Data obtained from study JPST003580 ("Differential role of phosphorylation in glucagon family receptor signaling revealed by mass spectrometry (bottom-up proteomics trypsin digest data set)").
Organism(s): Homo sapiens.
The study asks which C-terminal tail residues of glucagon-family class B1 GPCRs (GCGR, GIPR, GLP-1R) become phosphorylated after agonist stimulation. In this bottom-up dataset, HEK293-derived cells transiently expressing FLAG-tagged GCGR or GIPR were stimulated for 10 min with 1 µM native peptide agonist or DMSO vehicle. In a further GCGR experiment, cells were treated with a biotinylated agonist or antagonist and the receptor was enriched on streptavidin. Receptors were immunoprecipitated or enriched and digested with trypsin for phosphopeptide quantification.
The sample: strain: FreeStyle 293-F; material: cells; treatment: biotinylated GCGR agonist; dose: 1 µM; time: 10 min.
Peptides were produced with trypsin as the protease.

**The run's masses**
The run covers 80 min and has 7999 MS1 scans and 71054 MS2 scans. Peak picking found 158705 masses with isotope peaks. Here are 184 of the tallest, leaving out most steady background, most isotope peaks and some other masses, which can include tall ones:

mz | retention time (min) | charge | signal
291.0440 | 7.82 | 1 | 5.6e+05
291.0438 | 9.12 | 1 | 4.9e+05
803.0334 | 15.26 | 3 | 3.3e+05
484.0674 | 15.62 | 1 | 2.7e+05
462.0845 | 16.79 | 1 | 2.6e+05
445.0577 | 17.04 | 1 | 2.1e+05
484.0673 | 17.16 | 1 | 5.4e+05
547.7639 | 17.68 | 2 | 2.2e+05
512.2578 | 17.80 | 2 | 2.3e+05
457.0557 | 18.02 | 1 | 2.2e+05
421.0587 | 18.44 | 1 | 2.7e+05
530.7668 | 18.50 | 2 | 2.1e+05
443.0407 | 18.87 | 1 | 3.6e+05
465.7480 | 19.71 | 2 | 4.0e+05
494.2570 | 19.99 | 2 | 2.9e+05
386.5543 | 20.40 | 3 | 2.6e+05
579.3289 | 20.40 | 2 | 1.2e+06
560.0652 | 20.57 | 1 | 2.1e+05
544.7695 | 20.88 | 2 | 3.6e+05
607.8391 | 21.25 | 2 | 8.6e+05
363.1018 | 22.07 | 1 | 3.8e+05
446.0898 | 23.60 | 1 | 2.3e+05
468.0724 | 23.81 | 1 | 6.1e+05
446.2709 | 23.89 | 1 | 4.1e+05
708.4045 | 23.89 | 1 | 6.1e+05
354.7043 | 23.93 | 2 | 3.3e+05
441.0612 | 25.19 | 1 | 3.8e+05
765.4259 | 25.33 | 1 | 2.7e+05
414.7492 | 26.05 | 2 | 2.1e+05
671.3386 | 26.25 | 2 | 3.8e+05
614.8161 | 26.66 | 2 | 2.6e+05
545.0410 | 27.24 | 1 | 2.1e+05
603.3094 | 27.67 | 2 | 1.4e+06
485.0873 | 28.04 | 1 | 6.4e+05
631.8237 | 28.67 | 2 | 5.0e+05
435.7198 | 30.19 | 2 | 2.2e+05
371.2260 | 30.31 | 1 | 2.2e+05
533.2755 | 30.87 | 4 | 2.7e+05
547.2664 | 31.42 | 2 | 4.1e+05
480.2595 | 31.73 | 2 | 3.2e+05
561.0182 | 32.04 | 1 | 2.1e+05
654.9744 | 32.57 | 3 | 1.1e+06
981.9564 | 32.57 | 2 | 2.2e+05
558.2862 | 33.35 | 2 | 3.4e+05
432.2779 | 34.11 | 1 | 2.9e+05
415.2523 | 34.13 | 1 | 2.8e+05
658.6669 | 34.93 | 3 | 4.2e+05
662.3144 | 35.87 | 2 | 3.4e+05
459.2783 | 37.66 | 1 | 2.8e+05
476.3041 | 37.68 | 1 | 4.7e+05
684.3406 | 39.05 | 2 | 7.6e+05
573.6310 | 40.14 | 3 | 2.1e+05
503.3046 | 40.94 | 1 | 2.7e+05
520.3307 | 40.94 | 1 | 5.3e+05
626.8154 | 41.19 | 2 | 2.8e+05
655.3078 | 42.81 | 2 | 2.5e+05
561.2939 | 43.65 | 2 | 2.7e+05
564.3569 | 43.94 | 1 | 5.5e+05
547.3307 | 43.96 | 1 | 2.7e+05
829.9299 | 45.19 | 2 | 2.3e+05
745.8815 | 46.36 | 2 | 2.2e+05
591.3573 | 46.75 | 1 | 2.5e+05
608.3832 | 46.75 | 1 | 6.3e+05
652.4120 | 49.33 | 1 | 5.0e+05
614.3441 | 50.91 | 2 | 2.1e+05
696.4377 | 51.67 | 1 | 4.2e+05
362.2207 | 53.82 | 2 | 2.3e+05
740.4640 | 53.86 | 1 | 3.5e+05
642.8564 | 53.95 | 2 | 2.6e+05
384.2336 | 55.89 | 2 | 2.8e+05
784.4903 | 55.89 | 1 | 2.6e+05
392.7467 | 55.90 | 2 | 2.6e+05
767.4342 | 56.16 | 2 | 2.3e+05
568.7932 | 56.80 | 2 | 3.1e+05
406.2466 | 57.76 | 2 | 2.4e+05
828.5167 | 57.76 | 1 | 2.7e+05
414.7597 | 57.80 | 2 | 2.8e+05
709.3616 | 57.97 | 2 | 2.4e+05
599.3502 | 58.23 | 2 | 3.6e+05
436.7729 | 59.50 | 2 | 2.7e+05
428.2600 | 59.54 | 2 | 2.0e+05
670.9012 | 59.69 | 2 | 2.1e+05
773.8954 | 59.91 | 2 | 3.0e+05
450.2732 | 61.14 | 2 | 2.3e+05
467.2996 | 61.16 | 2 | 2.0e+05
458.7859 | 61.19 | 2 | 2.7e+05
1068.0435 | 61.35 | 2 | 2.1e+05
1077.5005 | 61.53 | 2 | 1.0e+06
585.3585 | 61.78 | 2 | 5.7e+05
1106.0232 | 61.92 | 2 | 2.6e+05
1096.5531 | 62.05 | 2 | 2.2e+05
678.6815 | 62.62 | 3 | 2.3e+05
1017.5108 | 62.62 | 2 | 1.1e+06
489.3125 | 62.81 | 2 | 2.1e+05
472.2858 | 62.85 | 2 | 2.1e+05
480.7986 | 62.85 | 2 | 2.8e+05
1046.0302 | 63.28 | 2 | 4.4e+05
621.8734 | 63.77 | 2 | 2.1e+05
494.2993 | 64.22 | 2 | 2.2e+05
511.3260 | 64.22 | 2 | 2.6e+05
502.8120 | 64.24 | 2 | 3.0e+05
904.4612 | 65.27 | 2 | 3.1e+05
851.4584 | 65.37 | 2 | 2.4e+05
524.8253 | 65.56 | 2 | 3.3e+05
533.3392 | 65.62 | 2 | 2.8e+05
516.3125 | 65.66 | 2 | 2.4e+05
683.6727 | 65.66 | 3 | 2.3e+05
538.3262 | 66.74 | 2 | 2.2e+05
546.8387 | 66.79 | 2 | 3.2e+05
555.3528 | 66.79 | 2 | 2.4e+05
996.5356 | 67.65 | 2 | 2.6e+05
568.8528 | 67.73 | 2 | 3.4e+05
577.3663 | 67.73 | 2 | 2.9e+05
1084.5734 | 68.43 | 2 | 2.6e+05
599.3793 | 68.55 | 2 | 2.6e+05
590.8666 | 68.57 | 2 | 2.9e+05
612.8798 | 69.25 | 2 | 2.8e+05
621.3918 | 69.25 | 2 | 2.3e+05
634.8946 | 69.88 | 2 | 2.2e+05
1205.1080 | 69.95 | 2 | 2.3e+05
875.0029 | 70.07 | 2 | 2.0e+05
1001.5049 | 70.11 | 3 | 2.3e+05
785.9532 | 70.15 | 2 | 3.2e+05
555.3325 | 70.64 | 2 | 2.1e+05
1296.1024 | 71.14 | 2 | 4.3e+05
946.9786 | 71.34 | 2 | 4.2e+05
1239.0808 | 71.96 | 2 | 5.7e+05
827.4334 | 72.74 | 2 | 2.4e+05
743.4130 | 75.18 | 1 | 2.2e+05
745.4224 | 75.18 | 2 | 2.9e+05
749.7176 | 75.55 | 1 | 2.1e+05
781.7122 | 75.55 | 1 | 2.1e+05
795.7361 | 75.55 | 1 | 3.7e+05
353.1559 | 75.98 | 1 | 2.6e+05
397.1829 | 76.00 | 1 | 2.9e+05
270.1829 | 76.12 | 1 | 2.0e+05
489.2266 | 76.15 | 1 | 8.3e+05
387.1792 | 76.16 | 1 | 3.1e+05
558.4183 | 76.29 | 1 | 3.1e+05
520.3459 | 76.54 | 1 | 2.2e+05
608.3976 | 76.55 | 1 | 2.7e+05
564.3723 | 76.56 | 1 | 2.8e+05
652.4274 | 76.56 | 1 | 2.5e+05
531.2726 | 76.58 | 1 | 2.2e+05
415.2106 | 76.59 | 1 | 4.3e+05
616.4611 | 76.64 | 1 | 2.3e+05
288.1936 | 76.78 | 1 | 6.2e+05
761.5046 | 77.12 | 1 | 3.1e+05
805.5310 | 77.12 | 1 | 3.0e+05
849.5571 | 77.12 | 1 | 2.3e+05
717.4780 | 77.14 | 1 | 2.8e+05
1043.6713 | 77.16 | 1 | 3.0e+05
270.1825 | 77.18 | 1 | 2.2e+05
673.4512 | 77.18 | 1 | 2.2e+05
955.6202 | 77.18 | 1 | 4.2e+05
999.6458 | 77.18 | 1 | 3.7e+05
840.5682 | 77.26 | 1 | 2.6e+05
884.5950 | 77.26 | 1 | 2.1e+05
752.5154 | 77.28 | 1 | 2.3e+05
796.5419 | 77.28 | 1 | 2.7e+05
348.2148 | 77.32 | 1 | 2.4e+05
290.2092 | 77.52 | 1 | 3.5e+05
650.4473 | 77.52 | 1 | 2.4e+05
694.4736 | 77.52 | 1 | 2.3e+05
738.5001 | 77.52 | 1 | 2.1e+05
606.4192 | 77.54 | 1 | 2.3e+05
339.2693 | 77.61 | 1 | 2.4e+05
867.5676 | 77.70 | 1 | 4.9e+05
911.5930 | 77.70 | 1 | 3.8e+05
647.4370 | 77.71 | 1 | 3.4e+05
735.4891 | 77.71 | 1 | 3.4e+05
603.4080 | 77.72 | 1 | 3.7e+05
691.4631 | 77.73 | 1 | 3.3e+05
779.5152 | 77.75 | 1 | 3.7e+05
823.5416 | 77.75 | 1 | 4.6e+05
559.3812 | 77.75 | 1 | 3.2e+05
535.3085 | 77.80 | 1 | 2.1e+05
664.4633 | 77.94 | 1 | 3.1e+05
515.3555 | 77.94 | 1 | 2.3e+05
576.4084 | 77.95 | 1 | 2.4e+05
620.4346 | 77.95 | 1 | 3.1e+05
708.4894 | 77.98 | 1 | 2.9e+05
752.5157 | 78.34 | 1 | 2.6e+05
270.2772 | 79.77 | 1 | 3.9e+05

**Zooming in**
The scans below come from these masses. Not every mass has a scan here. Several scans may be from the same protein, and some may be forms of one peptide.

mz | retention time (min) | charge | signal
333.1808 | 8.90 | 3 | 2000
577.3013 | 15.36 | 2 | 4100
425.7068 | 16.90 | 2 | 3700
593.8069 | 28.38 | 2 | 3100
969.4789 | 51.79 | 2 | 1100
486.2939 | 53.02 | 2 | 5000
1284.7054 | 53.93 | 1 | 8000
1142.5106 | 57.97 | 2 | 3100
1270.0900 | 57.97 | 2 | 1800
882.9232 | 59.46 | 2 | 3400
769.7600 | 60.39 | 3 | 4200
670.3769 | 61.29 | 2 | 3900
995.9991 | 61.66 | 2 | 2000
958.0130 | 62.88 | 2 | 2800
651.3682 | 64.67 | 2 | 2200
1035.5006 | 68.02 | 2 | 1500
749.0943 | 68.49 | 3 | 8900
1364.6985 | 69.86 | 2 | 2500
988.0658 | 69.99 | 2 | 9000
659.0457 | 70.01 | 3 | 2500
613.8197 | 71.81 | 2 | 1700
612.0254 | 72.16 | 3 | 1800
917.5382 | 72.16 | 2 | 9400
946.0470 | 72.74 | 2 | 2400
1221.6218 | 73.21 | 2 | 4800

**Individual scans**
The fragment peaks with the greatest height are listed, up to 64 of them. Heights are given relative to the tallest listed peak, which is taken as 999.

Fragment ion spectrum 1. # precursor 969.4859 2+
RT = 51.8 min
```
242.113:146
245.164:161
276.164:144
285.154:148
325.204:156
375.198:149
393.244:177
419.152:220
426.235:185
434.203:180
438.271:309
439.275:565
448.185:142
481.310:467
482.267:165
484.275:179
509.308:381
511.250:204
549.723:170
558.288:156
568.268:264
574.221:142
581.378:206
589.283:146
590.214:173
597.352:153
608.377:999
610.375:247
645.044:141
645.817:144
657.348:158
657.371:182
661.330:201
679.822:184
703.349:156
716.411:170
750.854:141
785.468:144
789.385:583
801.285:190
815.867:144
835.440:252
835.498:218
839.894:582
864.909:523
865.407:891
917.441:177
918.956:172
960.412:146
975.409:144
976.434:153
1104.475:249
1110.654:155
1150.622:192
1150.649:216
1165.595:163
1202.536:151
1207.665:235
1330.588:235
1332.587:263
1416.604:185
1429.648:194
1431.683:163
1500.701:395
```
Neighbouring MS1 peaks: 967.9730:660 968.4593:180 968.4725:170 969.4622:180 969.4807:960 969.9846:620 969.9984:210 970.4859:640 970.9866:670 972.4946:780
Fragment ions: 438.271 b5, 481.310 a6, 509.308 b6, 511.250 y4, 568.268 y5, 608.377 b7, 750.854 y13(2+), 835.498 b9, 1202.536 y10, 1330.588 y11, 1429.648 y12, 1500.701 y13
Likeliest peptide: GGPIIAVQVENEYGSYNK, probability 0.90
Protein: Beta-galactosidase-1-like protein 2 (GLB1L2, Q8IW92)

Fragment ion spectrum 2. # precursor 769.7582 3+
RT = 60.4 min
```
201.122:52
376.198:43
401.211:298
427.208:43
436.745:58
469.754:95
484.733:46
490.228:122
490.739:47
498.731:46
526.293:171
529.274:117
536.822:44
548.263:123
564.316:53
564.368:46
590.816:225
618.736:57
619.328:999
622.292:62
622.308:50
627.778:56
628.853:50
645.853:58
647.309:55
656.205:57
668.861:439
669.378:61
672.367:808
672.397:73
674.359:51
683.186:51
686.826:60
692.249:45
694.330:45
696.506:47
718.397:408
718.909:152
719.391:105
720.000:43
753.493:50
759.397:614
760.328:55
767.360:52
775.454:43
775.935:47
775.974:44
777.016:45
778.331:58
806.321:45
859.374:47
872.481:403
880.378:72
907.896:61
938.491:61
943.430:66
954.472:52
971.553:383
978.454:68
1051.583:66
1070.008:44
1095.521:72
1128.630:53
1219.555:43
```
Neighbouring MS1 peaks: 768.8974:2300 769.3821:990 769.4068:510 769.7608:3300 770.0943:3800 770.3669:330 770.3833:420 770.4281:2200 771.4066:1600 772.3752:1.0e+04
Fragment ions: 201.122 int. LS, 436.745 y8(2+), 469.754 b8(2+), 526.293 b9(2+), 564.316 y11(2+), 590.816 b10(2+), 619.328 b11(2+), 668.861 b12(2+), 672.367 y6, 718.397 b13(2+), 759.397 y7, 872.481 y8, 938.491 b8, 971.553 y9, 1051.583 b9
Likeliest peptide: (+57.02)-LLSRPQDALEGVVLSPSLEAR, probability 0.35 or other, probability 0.65
Protein: ATPase family AAA domain-containing protein 3A (ATAD3A, Q9NVI7), if the peptide is right

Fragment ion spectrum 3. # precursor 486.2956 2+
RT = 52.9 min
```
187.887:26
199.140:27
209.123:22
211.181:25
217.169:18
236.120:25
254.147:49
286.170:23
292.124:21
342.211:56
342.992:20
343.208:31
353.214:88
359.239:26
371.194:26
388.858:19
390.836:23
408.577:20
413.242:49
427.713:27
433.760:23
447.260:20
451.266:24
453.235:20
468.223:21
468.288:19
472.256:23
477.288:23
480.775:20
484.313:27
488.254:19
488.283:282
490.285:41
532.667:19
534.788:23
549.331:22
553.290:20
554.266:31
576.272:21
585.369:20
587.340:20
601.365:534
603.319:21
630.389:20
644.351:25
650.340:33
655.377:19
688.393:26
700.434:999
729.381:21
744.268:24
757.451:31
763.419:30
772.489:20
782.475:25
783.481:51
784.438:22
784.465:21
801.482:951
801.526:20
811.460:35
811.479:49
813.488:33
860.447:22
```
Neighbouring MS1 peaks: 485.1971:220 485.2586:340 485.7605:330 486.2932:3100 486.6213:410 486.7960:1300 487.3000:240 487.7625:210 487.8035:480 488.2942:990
Fragment ions: 254.147 b2-H2O, 342.211 y3-NH3, 353.214 b3-H2O, 359.239 y3, 413.242 int. VLEA, 477.288 p-H2O(2+), 484.313 b4, 488.283 y4, 601.365 y5, 700.434 y6, 801.482 y7
Likeliest peptide: (+57.02)-ITVLEALR, probability 0.85 or other, probability 0.15
Protein: ATPase family AAA domain-containing protein 3A (ATAD3A, Q9NVI7) (or a close relative)

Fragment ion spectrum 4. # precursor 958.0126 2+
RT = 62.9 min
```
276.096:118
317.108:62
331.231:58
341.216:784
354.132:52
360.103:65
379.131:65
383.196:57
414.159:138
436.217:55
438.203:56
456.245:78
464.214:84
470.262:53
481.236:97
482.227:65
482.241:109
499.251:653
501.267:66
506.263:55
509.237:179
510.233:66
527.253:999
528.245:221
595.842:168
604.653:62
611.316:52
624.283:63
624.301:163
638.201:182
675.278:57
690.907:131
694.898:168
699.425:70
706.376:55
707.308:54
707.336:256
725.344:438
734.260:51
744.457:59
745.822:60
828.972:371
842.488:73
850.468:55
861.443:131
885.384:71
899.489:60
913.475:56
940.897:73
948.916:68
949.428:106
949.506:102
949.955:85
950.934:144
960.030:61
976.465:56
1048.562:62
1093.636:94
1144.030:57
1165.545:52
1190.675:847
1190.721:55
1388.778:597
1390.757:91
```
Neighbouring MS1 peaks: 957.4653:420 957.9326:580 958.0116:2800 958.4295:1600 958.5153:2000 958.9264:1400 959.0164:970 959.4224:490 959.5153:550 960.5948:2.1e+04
Fragment ions: 317.108 b3, 341.216 y3, 414.159 b4, 470.262 y4, 499.251 a5, 509.237 b5-H2O, 527.253 b5, 595.842 y12(2+), 624.301 b6, 694.898 y14(2+), 707.336 b7-H2O, 725.344 b7, 949.506 p-NH3(2+), 976.465 b10, 1093.636 y11, 1190.675 y12, 1388.778 y14
Likeliest peptide: (+57.02)-DSGPLPTPPGVSLLGEPPK, probability 0.70 or other, probability 0.30
Protein: Isoform 2 of Ribonucleoprotein PTB-binding 1 (RAVER1, Q8IY67-2), if the peptide is right

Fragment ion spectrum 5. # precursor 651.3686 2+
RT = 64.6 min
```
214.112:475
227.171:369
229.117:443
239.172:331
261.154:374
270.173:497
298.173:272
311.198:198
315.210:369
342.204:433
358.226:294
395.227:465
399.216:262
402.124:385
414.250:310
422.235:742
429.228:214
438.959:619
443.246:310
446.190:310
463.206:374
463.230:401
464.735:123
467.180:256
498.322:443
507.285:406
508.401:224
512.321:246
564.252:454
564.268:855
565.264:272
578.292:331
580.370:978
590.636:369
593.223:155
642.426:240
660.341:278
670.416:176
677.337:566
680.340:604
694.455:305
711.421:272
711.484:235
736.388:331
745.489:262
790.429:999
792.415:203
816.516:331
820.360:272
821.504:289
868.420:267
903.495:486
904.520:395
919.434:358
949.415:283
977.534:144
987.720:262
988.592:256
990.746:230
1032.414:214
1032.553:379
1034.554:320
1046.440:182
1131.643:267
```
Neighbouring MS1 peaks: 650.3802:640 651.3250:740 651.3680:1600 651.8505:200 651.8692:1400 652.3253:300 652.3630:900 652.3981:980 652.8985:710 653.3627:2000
Fragment ions: 261.154 y2, 399.216 b4, 443.246 y8-H2O(2+), 446.190 y4-NH3, 463.206 y4, 564.268 y5, 677.337 y6, 790.429 y7, 821.504 b8-H2O, 903.495 y8, 1032.553 y9, 1131.643 y10
Likeliest peptide: GIVELLLTSDNK, probability 0.99
Protein: Beta-galactosidase-1-like protein 2 (GLB1L2, Q8IW92)

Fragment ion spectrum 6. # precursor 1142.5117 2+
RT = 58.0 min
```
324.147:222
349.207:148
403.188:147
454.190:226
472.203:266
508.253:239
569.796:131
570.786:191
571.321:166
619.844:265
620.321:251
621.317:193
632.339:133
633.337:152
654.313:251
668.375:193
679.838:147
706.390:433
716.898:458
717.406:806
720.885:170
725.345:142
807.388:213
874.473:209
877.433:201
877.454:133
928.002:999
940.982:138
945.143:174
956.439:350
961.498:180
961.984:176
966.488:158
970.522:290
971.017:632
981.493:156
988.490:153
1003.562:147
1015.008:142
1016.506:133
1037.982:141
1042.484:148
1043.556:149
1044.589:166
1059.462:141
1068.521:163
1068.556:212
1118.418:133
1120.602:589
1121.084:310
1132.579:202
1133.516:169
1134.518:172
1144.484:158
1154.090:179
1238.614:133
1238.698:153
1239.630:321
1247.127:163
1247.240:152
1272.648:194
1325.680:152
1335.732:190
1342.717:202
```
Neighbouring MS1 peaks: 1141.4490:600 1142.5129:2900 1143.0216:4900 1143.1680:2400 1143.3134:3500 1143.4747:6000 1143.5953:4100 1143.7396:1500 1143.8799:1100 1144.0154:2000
Fragment ions: 403.188 b4, 472.203 b5-H2O, 654.313 y6, 725.345 y7, 1068.521 y10, 1133.516 p-H2O(2+), 1238.614 y12
Likeliest peptide: SDVTSYDYDAVLTEAGDYTAK, probability 0.90
Protein: Beta-galactosidase-1-like protein 2 (GLB1L2, Q8IW92)

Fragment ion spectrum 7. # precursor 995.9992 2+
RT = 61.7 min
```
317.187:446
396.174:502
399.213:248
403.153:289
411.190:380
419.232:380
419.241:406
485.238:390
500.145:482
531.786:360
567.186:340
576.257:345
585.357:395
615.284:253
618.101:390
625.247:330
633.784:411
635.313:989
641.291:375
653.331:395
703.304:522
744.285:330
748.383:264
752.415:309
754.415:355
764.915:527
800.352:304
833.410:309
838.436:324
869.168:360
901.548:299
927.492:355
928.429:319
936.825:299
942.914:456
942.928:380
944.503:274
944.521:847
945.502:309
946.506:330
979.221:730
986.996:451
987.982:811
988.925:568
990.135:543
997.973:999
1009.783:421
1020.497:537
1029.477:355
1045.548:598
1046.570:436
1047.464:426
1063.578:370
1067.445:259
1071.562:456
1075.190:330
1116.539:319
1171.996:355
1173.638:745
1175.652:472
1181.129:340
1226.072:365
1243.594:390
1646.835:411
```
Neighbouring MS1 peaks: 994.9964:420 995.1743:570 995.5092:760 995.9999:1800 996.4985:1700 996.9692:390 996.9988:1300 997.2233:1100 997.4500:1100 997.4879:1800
Fragment ions: 419.241 y3, 485.238 b6-H2O, 635.313 y5, 800.352 b8-H2O, 927.492 y8-NH3, 928.429 b9-H2O, 944.521 y8, 986.996 p-H2O(2+), 1029.477 b10-H2O, 1045.548 y9, 1047.464 b10, 1173.638 y10, 1243.594 b12, 1646.835 y14
Likeliest peptide: GSSLGTEWQTPVISEPFR, probability 0.90
Protein: Centrosomal protein of 85 kDa (CEP85, Q6P2H3)

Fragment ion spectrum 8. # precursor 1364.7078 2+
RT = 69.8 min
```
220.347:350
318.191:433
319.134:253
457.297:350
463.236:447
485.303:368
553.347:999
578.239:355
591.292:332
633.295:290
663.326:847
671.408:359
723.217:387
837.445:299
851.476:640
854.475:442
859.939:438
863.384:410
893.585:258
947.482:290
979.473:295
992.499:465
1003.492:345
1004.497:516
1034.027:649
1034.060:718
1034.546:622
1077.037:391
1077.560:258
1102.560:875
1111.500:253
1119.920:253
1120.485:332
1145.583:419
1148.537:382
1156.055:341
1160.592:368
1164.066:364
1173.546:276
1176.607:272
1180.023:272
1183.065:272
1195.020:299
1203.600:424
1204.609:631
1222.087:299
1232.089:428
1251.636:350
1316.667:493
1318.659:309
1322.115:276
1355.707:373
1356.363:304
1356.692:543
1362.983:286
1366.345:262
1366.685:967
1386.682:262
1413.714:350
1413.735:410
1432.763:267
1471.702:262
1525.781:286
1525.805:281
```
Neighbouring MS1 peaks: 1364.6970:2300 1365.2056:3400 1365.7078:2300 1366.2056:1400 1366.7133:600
Fragment ions: 553.347 y5, 663.326 b6, 851.476 y8, 1003.492 b9, 1077.037 y20(2+), 1102.560 b10, 1203.600 b11, 1251.636 y23(2+), 1355.707 p-H2O(2+), 1413.735 b13, 1525.805 y14
Likeliest peptide: LLYGESPWGVTPISFETPSNPPLAR, probability 0.90
Protein: Acetyl-CoA carboxylase 2 (ACACB, O00763)

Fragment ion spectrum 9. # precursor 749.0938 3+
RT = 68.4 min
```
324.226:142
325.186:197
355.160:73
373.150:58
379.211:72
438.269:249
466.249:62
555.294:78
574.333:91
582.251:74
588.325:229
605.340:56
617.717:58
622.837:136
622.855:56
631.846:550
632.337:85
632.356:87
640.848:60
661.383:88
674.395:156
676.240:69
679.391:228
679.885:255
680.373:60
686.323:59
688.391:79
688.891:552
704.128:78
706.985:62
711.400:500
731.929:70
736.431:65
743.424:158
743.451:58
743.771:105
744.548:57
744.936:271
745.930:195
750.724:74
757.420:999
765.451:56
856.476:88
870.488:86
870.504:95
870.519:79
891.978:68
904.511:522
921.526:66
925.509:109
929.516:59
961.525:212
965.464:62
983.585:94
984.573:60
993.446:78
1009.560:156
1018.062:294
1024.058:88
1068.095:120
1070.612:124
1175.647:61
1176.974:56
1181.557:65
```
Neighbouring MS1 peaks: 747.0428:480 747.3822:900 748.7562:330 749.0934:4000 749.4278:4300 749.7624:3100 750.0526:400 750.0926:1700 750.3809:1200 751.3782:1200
Fragment ions: 324.226 b3, 325.186 int. PLN, 379.211 y8(2+), 438.269 b4, 588.325 b10(2+), 622.837 b11-H2O(2+), 631.846 b11(2+), 679.391 b12-H2O(2+), 679.885 b12-NH3(2+), 680.373 b6-H2O, 688.391 b12(2+), 711.400 y20(3+), 736.431 b13-NH3(2+), 743.424 p-NH3(3+), 744.936 b13(2+), 757.420 y8, 765.451 y15-H2O(2+), 870.504 y9, 904.511 y17(2+), 925.509 b8, 929.516 b17(2+), 961.525 y18(2+), 983.585 y10, 1009.560 y19-NH3(2+), 1018.062 y19(2+), 1070.612 y11, 1175.647 b10
Likeliest peptide: IPLNPYLNLHSLLPASNLAGK, probability 0.90
Protein: Isoform 2 of Ribonucleoprotein PTB-binding 1 (RAVER1, Q8IY67-2)

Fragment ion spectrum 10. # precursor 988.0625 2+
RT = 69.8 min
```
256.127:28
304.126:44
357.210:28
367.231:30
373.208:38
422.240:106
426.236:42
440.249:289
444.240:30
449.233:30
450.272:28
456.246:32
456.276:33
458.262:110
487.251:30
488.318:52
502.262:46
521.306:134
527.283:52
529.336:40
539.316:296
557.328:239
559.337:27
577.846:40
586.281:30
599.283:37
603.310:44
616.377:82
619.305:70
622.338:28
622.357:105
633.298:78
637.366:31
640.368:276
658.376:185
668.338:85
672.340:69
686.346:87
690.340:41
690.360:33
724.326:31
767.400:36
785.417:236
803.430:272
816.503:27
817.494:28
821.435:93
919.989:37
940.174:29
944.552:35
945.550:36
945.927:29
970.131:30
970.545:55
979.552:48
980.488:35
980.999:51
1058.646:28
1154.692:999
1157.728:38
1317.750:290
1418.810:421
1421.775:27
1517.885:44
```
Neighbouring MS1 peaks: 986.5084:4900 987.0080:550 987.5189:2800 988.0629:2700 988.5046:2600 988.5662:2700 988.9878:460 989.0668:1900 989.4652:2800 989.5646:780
Fragment ions: 357.210 b4, 373.208 int. ATTV, 440.249 b5-H2O, 458.262 b5, 488.318 y4, 502.262 int. YPLQ, 529.336 a6, 539.316 b6-H2O, 557.328 b6, 577.846 y10(2+), 616.377 y5, 640.368 b7-H2O, 658.376 b7, 803.430 b8-H2O, 816.503 y7, 821.435 b8, 944.552 y8, 945.550 y8 iso1, 979.552 p-NH3(2+), 1154.692 y10, 1317.750 y11, 1418.810 y12, 1517.885 y13
Likeliest peptide: AIATTVTYPLQTVQSILR, probability 0.99
Protein: Peroxisomal membrane protein PMP34 (SLC25A17, O43808)

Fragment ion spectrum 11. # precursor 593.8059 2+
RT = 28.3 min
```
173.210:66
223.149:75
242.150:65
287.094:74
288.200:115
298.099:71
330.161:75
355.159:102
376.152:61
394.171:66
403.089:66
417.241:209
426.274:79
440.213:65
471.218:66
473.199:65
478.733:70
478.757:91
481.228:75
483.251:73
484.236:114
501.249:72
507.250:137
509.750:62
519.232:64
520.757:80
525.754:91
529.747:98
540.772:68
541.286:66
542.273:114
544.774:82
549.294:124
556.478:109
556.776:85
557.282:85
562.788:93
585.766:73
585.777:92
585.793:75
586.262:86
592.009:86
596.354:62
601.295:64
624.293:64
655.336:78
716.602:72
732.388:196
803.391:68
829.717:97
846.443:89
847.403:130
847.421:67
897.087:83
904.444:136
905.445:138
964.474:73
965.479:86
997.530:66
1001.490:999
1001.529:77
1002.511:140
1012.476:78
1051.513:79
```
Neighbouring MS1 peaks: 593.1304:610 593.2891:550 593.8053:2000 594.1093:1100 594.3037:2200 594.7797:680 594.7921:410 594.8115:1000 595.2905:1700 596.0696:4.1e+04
Fragment ions: 288.200 y2, 417.241 y3, 501.249 y9(2+), 601.295 y5-H2O, 655.336 b6, 732.388 y6, 847.421 y7, 904.444 y8, 905.445 y8 iso1, 1001.490 y9, 1012.476 b9
Likeliest peptide: (+57.02)-KPGDLSDELR, probability 0.85 or other, probability 0.15
Protein: Splicing factor 3B subunit 2 (SF3B2, Q13435)

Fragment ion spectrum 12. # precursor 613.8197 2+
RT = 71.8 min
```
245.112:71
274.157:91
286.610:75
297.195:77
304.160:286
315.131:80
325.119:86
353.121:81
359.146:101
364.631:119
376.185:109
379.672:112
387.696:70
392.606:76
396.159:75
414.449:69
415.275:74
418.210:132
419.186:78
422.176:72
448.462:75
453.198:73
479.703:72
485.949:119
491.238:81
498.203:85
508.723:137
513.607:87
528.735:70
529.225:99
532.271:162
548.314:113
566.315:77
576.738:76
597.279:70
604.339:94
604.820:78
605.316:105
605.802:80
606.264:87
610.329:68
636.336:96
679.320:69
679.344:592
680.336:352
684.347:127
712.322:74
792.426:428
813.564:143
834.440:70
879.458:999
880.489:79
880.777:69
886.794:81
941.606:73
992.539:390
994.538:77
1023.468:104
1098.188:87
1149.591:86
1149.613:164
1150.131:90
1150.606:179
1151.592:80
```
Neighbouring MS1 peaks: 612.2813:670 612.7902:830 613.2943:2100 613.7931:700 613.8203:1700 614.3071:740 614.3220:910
Fragment ions: 304.160 y2, 376.185 int. FLD, 419.186 y3, 532.271 y4, 548.314 b5, 604.820 p-H2O(2+), 605.316 p-NH3(2+), 679.344 y5, 792.426 y6, 879.458 y7, 992.539 y8
Likeliest peptide: SFLSLFLDER, probability 0.99
Protein: Dolichol kinase (DOLK, Q9UPQ8)

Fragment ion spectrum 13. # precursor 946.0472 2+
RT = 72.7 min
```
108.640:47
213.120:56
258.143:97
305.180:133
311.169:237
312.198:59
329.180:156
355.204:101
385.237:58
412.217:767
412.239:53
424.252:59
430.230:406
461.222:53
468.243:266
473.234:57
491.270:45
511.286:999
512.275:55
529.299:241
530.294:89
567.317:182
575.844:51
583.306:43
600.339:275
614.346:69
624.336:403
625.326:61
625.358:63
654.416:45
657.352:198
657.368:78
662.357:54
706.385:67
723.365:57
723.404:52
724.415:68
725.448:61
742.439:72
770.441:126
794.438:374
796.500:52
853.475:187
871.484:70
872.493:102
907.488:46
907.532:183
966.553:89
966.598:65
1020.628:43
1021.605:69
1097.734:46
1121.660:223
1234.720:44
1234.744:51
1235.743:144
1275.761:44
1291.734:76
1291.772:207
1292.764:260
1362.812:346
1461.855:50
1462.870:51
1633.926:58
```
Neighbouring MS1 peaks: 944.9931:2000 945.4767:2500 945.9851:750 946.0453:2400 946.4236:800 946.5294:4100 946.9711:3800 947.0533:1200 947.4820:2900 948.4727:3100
Fragment ions: 258.143 b2, 305.180 y3, 311.169 b3-H2O, 329.180 b3, 412.217 b4-H2O, 430.230 b4, 468.243 y4, 511.286 b5-H2O, 529.299 b5, 567.317 y5, 600.339 b6, 624.336 y6, 657.352 b7, 706.385 y7-NH3, 723.404 y7, 770.441 b8, 794.438 y8, 853.475 b9-H2O, 871.484 b9, 907.532 y9, 966.553 b10-H2O, 1020.628 y10, 1121.660 y11, 1234.744 y12, 1291.772 y13, 1362.812 y14, 1461.855 y15, 1462.870 y15 iso1, 1633.926 y17
Likeliest peptide: (+57.02)-VTATVAGLTLLAVGVYSAK, probability 0.75 or other, probability 0.25
Protein: ATPase family AAA domain-containing protein 3A (ATAD3A, Q9NVI7) (or a close relative), if the peptide is right

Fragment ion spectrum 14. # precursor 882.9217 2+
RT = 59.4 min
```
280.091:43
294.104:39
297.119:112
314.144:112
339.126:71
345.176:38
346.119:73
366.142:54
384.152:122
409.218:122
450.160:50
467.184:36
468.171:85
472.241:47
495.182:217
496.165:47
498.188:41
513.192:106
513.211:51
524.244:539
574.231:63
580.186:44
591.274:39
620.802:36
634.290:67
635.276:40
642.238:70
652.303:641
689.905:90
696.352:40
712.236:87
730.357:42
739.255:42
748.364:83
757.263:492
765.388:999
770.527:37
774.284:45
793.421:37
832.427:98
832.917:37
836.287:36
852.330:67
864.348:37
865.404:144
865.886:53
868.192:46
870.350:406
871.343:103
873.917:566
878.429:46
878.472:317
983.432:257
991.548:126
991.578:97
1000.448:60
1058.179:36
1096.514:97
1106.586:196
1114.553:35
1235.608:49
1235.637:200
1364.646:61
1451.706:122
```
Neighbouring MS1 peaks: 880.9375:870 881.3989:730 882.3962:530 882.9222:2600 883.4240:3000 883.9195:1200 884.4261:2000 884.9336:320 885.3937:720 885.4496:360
Fragment ions: none
Likeliest peptide: unassigned

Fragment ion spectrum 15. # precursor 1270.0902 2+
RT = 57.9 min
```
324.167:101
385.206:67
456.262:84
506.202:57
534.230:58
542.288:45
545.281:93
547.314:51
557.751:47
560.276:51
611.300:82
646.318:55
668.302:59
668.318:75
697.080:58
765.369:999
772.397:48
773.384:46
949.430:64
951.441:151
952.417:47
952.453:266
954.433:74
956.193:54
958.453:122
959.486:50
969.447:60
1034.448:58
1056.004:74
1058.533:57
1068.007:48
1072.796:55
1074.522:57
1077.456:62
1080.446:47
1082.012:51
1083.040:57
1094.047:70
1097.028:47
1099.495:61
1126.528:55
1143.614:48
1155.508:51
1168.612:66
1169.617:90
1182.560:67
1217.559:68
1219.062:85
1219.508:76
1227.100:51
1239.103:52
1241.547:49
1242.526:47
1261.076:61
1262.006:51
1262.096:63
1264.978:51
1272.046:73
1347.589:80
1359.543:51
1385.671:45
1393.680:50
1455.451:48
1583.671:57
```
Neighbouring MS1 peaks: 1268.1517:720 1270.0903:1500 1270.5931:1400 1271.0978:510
Fragment ions: 324.167 y3, 542.288 b5, 611.300 y5, 668.318 y6, 765.369 y7, 772.397 b7, 951.441 y8, 1034.448 y18-NH3(2+), 1155.508 y20-NH3(2+), 1219.508 b11, 1261.076 p-H2O(2+), 1347.589 b12
Likeliest peptide: VIQNSTEC(+57.02)TDAQQIWPGTWAPH, probability 0.90
Protein: Ankyrin repeat and KH domain-containing protein 1 (ANKHD1, Q8IWZ3)

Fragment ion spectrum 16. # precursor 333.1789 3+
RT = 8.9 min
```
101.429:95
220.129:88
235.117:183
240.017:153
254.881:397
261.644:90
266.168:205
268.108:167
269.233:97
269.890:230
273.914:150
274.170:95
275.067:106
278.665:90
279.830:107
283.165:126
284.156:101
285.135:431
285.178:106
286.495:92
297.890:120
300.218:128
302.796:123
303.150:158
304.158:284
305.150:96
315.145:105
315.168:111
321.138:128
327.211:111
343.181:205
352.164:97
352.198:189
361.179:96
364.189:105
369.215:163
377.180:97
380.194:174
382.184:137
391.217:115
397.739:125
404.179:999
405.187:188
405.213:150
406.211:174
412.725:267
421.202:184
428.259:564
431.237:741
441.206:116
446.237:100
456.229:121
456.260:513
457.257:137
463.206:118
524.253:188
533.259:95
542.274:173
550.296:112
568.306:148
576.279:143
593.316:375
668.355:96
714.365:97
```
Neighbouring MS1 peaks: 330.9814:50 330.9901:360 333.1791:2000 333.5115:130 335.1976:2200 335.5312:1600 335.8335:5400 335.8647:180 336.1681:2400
Fragment ions: 304.158 y2, 327.211 b2, 380.194 int. LEH, 405.213 y3, 428.259 a3, 456.260 b3, 524.253 y4-H2O, 542.274 y4, 576.279 b4-NH3, 593.316 b4
Likeliest peptide: (+57.02)-RLEHTER, probability 0.25 or other, probability 0.75
Protein: Isoform 2 of Ribonucleoprotein PTB-binding 1 (RAVER1, Q8IY67-2) (or a close relative), if the peptide is right

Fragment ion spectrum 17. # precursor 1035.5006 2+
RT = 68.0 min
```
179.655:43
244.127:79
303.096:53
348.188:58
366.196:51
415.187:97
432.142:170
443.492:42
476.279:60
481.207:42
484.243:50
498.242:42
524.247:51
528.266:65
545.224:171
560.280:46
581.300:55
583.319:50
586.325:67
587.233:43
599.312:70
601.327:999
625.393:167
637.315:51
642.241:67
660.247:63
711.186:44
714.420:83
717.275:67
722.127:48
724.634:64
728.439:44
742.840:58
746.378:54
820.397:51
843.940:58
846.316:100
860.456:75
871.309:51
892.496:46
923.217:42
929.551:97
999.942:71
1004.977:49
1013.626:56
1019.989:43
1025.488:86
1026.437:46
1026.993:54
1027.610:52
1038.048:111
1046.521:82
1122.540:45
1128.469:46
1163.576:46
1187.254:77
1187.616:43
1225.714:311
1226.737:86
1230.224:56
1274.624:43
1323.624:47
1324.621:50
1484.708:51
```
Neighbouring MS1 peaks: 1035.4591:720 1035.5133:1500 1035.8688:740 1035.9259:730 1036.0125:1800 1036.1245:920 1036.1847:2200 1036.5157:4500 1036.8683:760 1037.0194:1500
Fragment ions: 244.127 b2, 415.187 b4, 528.266 b5, 581.300 b6-H2O, 599.312 b6, 746.378 b7, 860.456 y7, 1026.993 p-NH3(2+), 1046.521 y8, 1324.621 y10
Likeliest peptide: (+57.02)-SVNGLAFYDWDNTELIR, probability 0.35 or other, probability 0.65
Protein: Coatomer subunit beta' (COPB2, P35606), if the peptide is right

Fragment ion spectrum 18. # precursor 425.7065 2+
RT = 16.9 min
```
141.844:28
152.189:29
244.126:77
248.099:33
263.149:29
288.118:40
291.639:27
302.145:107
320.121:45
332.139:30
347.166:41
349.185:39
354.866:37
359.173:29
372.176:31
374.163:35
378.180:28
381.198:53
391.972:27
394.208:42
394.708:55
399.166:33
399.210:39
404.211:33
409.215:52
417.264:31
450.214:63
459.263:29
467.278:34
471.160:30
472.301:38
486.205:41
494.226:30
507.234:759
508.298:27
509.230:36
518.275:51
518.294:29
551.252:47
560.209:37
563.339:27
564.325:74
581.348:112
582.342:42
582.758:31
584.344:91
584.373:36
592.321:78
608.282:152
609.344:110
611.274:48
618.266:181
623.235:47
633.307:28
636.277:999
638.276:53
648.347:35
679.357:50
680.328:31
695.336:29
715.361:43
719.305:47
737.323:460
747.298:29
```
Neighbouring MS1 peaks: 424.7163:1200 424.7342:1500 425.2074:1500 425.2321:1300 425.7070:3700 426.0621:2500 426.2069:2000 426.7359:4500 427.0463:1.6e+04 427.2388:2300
Fragment ions: 288.118 int. TEG, 302.145 y3-NH3, 450.214 y4, 507.234 y5, 618.266 y6-H2O, 636.277 y6, 719.305 y7-H2O, 737.323 y7
Likeliest peptide: LTEGMSGR, probability 0.99
Protein: ATPase family AAA domain-containing protein 3A (ATAD3A, Q9NVI7) (or a close relative)

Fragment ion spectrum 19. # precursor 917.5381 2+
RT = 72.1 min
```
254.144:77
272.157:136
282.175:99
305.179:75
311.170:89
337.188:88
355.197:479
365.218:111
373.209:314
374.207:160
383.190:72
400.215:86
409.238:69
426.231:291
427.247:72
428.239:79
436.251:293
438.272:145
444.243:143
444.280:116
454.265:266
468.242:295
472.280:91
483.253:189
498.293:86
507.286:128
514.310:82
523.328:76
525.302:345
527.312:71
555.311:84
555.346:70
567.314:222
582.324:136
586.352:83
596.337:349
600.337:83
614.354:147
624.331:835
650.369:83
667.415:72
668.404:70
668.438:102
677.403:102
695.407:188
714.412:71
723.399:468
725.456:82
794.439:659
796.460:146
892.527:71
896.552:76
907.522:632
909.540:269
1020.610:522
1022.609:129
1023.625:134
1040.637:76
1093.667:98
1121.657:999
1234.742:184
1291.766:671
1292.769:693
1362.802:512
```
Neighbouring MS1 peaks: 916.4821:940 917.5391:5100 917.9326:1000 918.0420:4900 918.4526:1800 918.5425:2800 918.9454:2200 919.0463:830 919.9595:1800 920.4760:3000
Fragment ions: 272.157 b3, 305.179 y3, 355.197 b4-H2O, 373.209 b4, 444.280 a5, 454.265 y9(2+), 468.242 y4, 472.280 b5, 525.302 b6-H2O, 567.314 y5, 582.324 b7-H2O, 600.337 b7, 624.331 y6, 695.407 b8-H2O, 723.399 y7, 794.439 y8, 796.460 b9-H2O, 907.522 y9, 909.540 b10-H2O, 1020.610 y10, 1022.609 b11-H2O, 1040.637 b11, 1093.667 b12-H2O, 1121.657 y11, 1234.742 y12, 1291.766 y13, 1292.769 y13 iso1, 1362.802 y14
Likeliest peptide: VTATVAGLTLLAVGVYSAK, probability 0.99
Protein: ATPase family AAA domain-containing protein 3A (ATAD3A, Q9NVI7) (or a close relative)

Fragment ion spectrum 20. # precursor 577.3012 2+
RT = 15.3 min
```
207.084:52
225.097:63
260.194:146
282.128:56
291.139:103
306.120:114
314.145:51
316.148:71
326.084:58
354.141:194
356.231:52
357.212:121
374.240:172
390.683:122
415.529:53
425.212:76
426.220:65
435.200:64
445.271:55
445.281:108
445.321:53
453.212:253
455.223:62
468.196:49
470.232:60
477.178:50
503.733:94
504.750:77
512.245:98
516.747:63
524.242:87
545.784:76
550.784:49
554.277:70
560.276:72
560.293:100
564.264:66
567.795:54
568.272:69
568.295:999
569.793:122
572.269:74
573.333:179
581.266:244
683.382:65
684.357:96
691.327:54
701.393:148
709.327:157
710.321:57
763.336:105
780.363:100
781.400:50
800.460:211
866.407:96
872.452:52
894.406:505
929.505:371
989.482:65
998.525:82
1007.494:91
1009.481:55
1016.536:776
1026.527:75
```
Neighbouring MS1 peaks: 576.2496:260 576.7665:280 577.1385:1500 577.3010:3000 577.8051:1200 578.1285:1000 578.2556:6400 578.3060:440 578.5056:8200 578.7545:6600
Fragment ions: 207.084 b2-H2O, 225.097 b2, 260.194 y2, 282.128 b5-H2O(2+), 291.139 b5(2+), 314.145 int. QAN, 316.148 int. SEV, 354.141 b3, 356.231 y3-H2O, 357.212 y3-NH3, 374.240 y3, 390.683 b7(2+), 425.212 a4, 435.200 b4-H2O, 445.281 y4, 453.212 b4, 568.295 p-H2O(2+), 573.333 y5, 581.266 b5, 684.357 y6-NH3, 691.327 b6-H2O, 701.393 y6, 709.327 b6, 763.336 b7-NH3, 780.363 b7, 800.460 y7, 866.407 a8, 894.406 b8, 929.505 y8, 989.482 b9-H2O, 998.525 y9-H2O, 1007.494 b9, 1016.536 y9
Likeliest peptide: HSEVQQANLK, probability 0.99
Protein: Coatomer subunit beta' (COPB2, P35606)

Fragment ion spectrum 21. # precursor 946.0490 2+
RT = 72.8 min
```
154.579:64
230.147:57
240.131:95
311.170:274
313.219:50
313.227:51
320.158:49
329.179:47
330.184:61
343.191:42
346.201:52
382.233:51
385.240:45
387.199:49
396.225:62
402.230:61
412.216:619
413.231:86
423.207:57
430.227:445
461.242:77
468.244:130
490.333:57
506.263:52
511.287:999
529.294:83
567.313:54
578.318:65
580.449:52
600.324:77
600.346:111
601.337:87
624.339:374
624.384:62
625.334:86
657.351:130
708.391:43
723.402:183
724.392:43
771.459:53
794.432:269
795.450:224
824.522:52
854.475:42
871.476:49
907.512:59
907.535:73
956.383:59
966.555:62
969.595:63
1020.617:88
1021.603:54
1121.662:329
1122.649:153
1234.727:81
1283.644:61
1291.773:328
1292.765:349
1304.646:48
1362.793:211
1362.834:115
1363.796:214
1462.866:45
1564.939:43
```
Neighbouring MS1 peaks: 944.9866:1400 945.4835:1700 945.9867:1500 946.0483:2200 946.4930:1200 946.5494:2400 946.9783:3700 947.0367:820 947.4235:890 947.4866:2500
Relative to scan 19, this peptide measures about 57.02 Da heavier. The peaks in common include scan 19's y7, y8, y9, y10, y11, y12, y13 and y14. Shifted by that mass: that scan's b3 to 329.179, b4 to 430.227, b5 to 529.294, b7 to 657.351.
Fragment ions: 230.147 a2, 240.131 b2-H2O, 311.170 b3-H2O, 320.158 int. GVY, 329.179 b3, 385.240 int. GLTL, 402.230 a4, 412.216 b4-H2O, 430.227 b4, 468.244 y4, 511.287 b5-H2O, 529.294 b5, 567.313 y5, 600.324 b6, 624.339 y6, 657.351 b7, 723.402 y7, 794.432 y8, 871.476 b9, 907.535 y9, 966.555 b10-H2O, 1020.617 y10, 1121.662 y11, 1234.727 y12, 1291.773 y13, 1362.793 y14, 1363.796 y14 iso1
Likeliest peptide: (+57.02)-VTATVAGLTLLAVGVYSAK, probability 0.75 or other, probability 0.25
Protein: ATPase family AAA domain-containing protein 3A (ATAD3A, Q9NVI7) (or a close relative), if the peptide is right

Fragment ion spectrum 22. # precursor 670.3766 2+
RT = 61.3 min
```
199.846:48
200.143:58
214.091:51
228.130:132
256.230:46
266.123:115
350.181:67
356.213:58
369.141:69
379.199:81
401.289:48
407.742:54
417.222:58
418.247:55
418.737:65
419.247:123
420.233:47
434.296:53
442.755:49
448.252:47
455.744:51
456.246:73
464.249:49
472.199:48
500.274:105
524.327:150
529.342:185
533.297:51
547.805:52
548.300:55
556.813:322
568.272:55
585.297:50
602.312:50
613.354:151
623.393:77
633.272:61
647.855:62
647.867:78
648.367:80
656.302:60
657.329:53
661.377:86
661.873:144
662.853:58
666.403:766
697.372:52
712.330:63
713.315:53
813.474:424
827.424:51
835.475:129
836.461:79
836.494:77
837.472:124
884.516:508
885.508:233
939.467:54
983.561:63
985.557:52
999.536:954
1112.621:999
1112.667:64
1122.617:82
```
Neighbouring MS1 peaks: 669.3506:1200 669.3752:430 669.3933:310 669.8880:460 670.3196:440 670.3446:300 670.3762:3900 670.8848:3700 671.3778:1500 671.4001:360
Fragment ions: 200.143 a2, 228.130 b2, 266.123 int. HQ, 401.289 y3, 442.755 y7(2+), 456.246 b4, 500.274 y8(2+), 529.342 y4, 547.805 y9-H2O(2+), 548.300 y9-NH3(2+), 556.813 y9(2+), 613.354 y10(2+), 661.377 p-H2O(2+), 661.873 p-NH3(2+), 666.403 y5, 813.474 y6, 884.516 y7, 939.467 b8, 999.536 y8, 1112.621 y9
Likeliest peptide: (+57.02)-GIIDAFHQIIR, probability 0.75 or other, probability 0.25
Protein: Peroxisomal membrane protein PMP34 (SLC25A17, O43808), if the peptide is right

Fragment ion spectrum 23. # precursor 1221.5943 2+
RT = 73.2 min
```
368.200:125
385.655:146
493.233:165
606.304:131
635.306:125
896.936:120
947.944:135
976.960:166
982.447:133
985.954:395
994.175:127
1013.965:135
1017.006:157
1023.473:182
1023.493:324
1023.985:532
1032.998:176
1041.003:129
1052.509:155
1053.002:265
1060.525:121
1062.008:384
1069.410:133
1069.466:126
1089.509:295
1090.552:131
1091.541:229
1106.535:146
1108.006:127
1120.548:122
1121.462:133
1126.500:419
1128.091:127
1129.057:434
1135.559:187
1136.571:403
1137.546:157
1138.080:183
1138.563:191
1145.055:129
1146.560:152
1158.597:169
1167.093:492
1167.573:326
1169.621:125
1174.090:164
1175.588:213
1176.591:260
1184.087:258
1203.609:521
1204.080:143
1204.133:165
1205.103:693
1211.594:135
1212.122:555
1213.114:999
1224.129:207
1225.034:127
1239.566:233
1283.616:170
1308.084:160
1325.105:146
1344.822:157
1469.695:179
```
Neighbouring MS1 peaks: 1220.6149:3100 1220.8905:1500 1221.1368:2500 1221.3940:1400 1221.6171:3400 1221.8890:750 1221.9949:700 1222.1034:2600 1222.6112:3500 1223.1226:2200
Fragment ions: 493.233 b4, 606.304 b5, 1069.466 y9, 1090.552 b10, 1126.500 y10, 1203.609 b11, 1239.566 y11
Likeliest peptide: IDTYLNAALDLLGGEDGLC(+57.02)QYK, probability 0.90
Protein: Group XIIA secretory phospholipase A2 (PLA2G12A, Q9BZM1)

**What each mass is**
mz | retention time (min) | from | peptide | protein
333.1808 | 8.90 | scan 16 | (+57.02)-RLEHTER (only a guess) | RAVER1 (or a close relative), if the peptide is right
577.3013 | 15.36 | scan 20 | HSEVQQANLK | COPB2
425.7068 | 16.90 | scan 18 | LTEGMSGR | ATAD3A (or a close relative)
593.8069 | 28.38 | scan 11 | (+57.02)-KPGDLSDELR | SF3B2
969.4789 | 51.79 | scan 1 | GGPIIAVQVENEYGSYNK | GLB1L2
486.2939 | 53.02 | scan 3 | (+57.02)-ITVLEALR | ATAD3A (or a close relative)
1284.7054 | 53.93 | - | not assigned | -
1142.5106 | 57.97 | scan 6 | SDVTSYDYDAVLTEAGDYTAK | GLB1L2
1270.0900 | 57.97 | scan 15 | VIQNSTEC(+57.02)TDAQQIWPGTWAPH | ANKHD1
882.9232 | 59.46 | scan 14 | not assigned | -
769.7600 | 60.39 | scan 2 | (+57.02)-LLSRPQDALEGVVLSPSLEAR (only a guess) | ATAD3A, if the peptide is right
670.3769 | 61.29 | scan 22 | (+57.02)-GIIDAFHQIIR (uncertain) | SLC25A17, if the peptide is right
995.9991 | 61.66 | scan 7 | GSSLGTEWQTPVISEPFR | CEP85
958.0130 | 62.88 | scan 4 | (+57.02)-DSGPLPTPPGVSLLGEPPK (uncertain) | RAVER1, if the peptide is right
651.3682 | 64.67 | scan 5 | GIVELLLTSDNK | GLB1L2
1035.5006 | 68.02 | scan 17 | (+57.02)-SVNGLAFYDWDNTELIR (only a guess) | COPB2, if the peptide is right
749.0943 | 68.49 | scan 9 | IPLNPYLNLHSLLPASNLAGK | RAVER1
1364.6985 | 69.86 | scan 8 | LLYGESPWGVTPISFETPSNPPLAR | ACACB
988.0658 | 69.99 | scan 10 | AIATTVTYPLQTVQSILR | SLC25A17
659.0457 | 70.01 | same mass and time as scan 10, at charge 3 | AIATTVTYPLQTVQSILR | SLC25A17
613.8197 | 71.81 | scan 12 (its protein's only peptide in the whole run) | SFLSLFLDER | DOLK (rests on one peptide)
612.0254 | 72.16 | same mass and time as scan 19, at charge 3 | VTATVAGLTLLAVGVYSAK | ATAD3A (or a close relative)
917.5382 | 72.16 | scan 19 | VTATVAGLTLLAVGVYSAK | ATAD3A (or a close relative)
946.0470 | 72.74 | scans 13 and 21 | (+57.02)-VTATVAGLTLLAVGVYSAK (uncertain) | ATAD3A (or a close relative), if the peptide is right
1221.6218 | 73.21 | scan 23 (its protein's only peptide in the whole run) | IDTYLNAALDLLGGEDGLC(+57.02)QYK | PLA2G12A (rests on one peptide)

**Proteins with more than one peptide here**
- Scans 1, 5 and 6: 3 peptides of Beta-galactosidase-1-like protein 2 (GLB1L2, Q8IW92). These scans cover residues 190-207, 223-234 and 337-357 of its 636 residues.
- Scans 3, 18 and 19: 3 peptides of ATPase family AAA domain-containing protein 3A (ATAD3A, Q9NVI7). These scans cover residues 247-265, 291-298 and 521-528 of its 586 residues. Each could also come from a close relative. Scans 2, 13 and 21 may belong here too.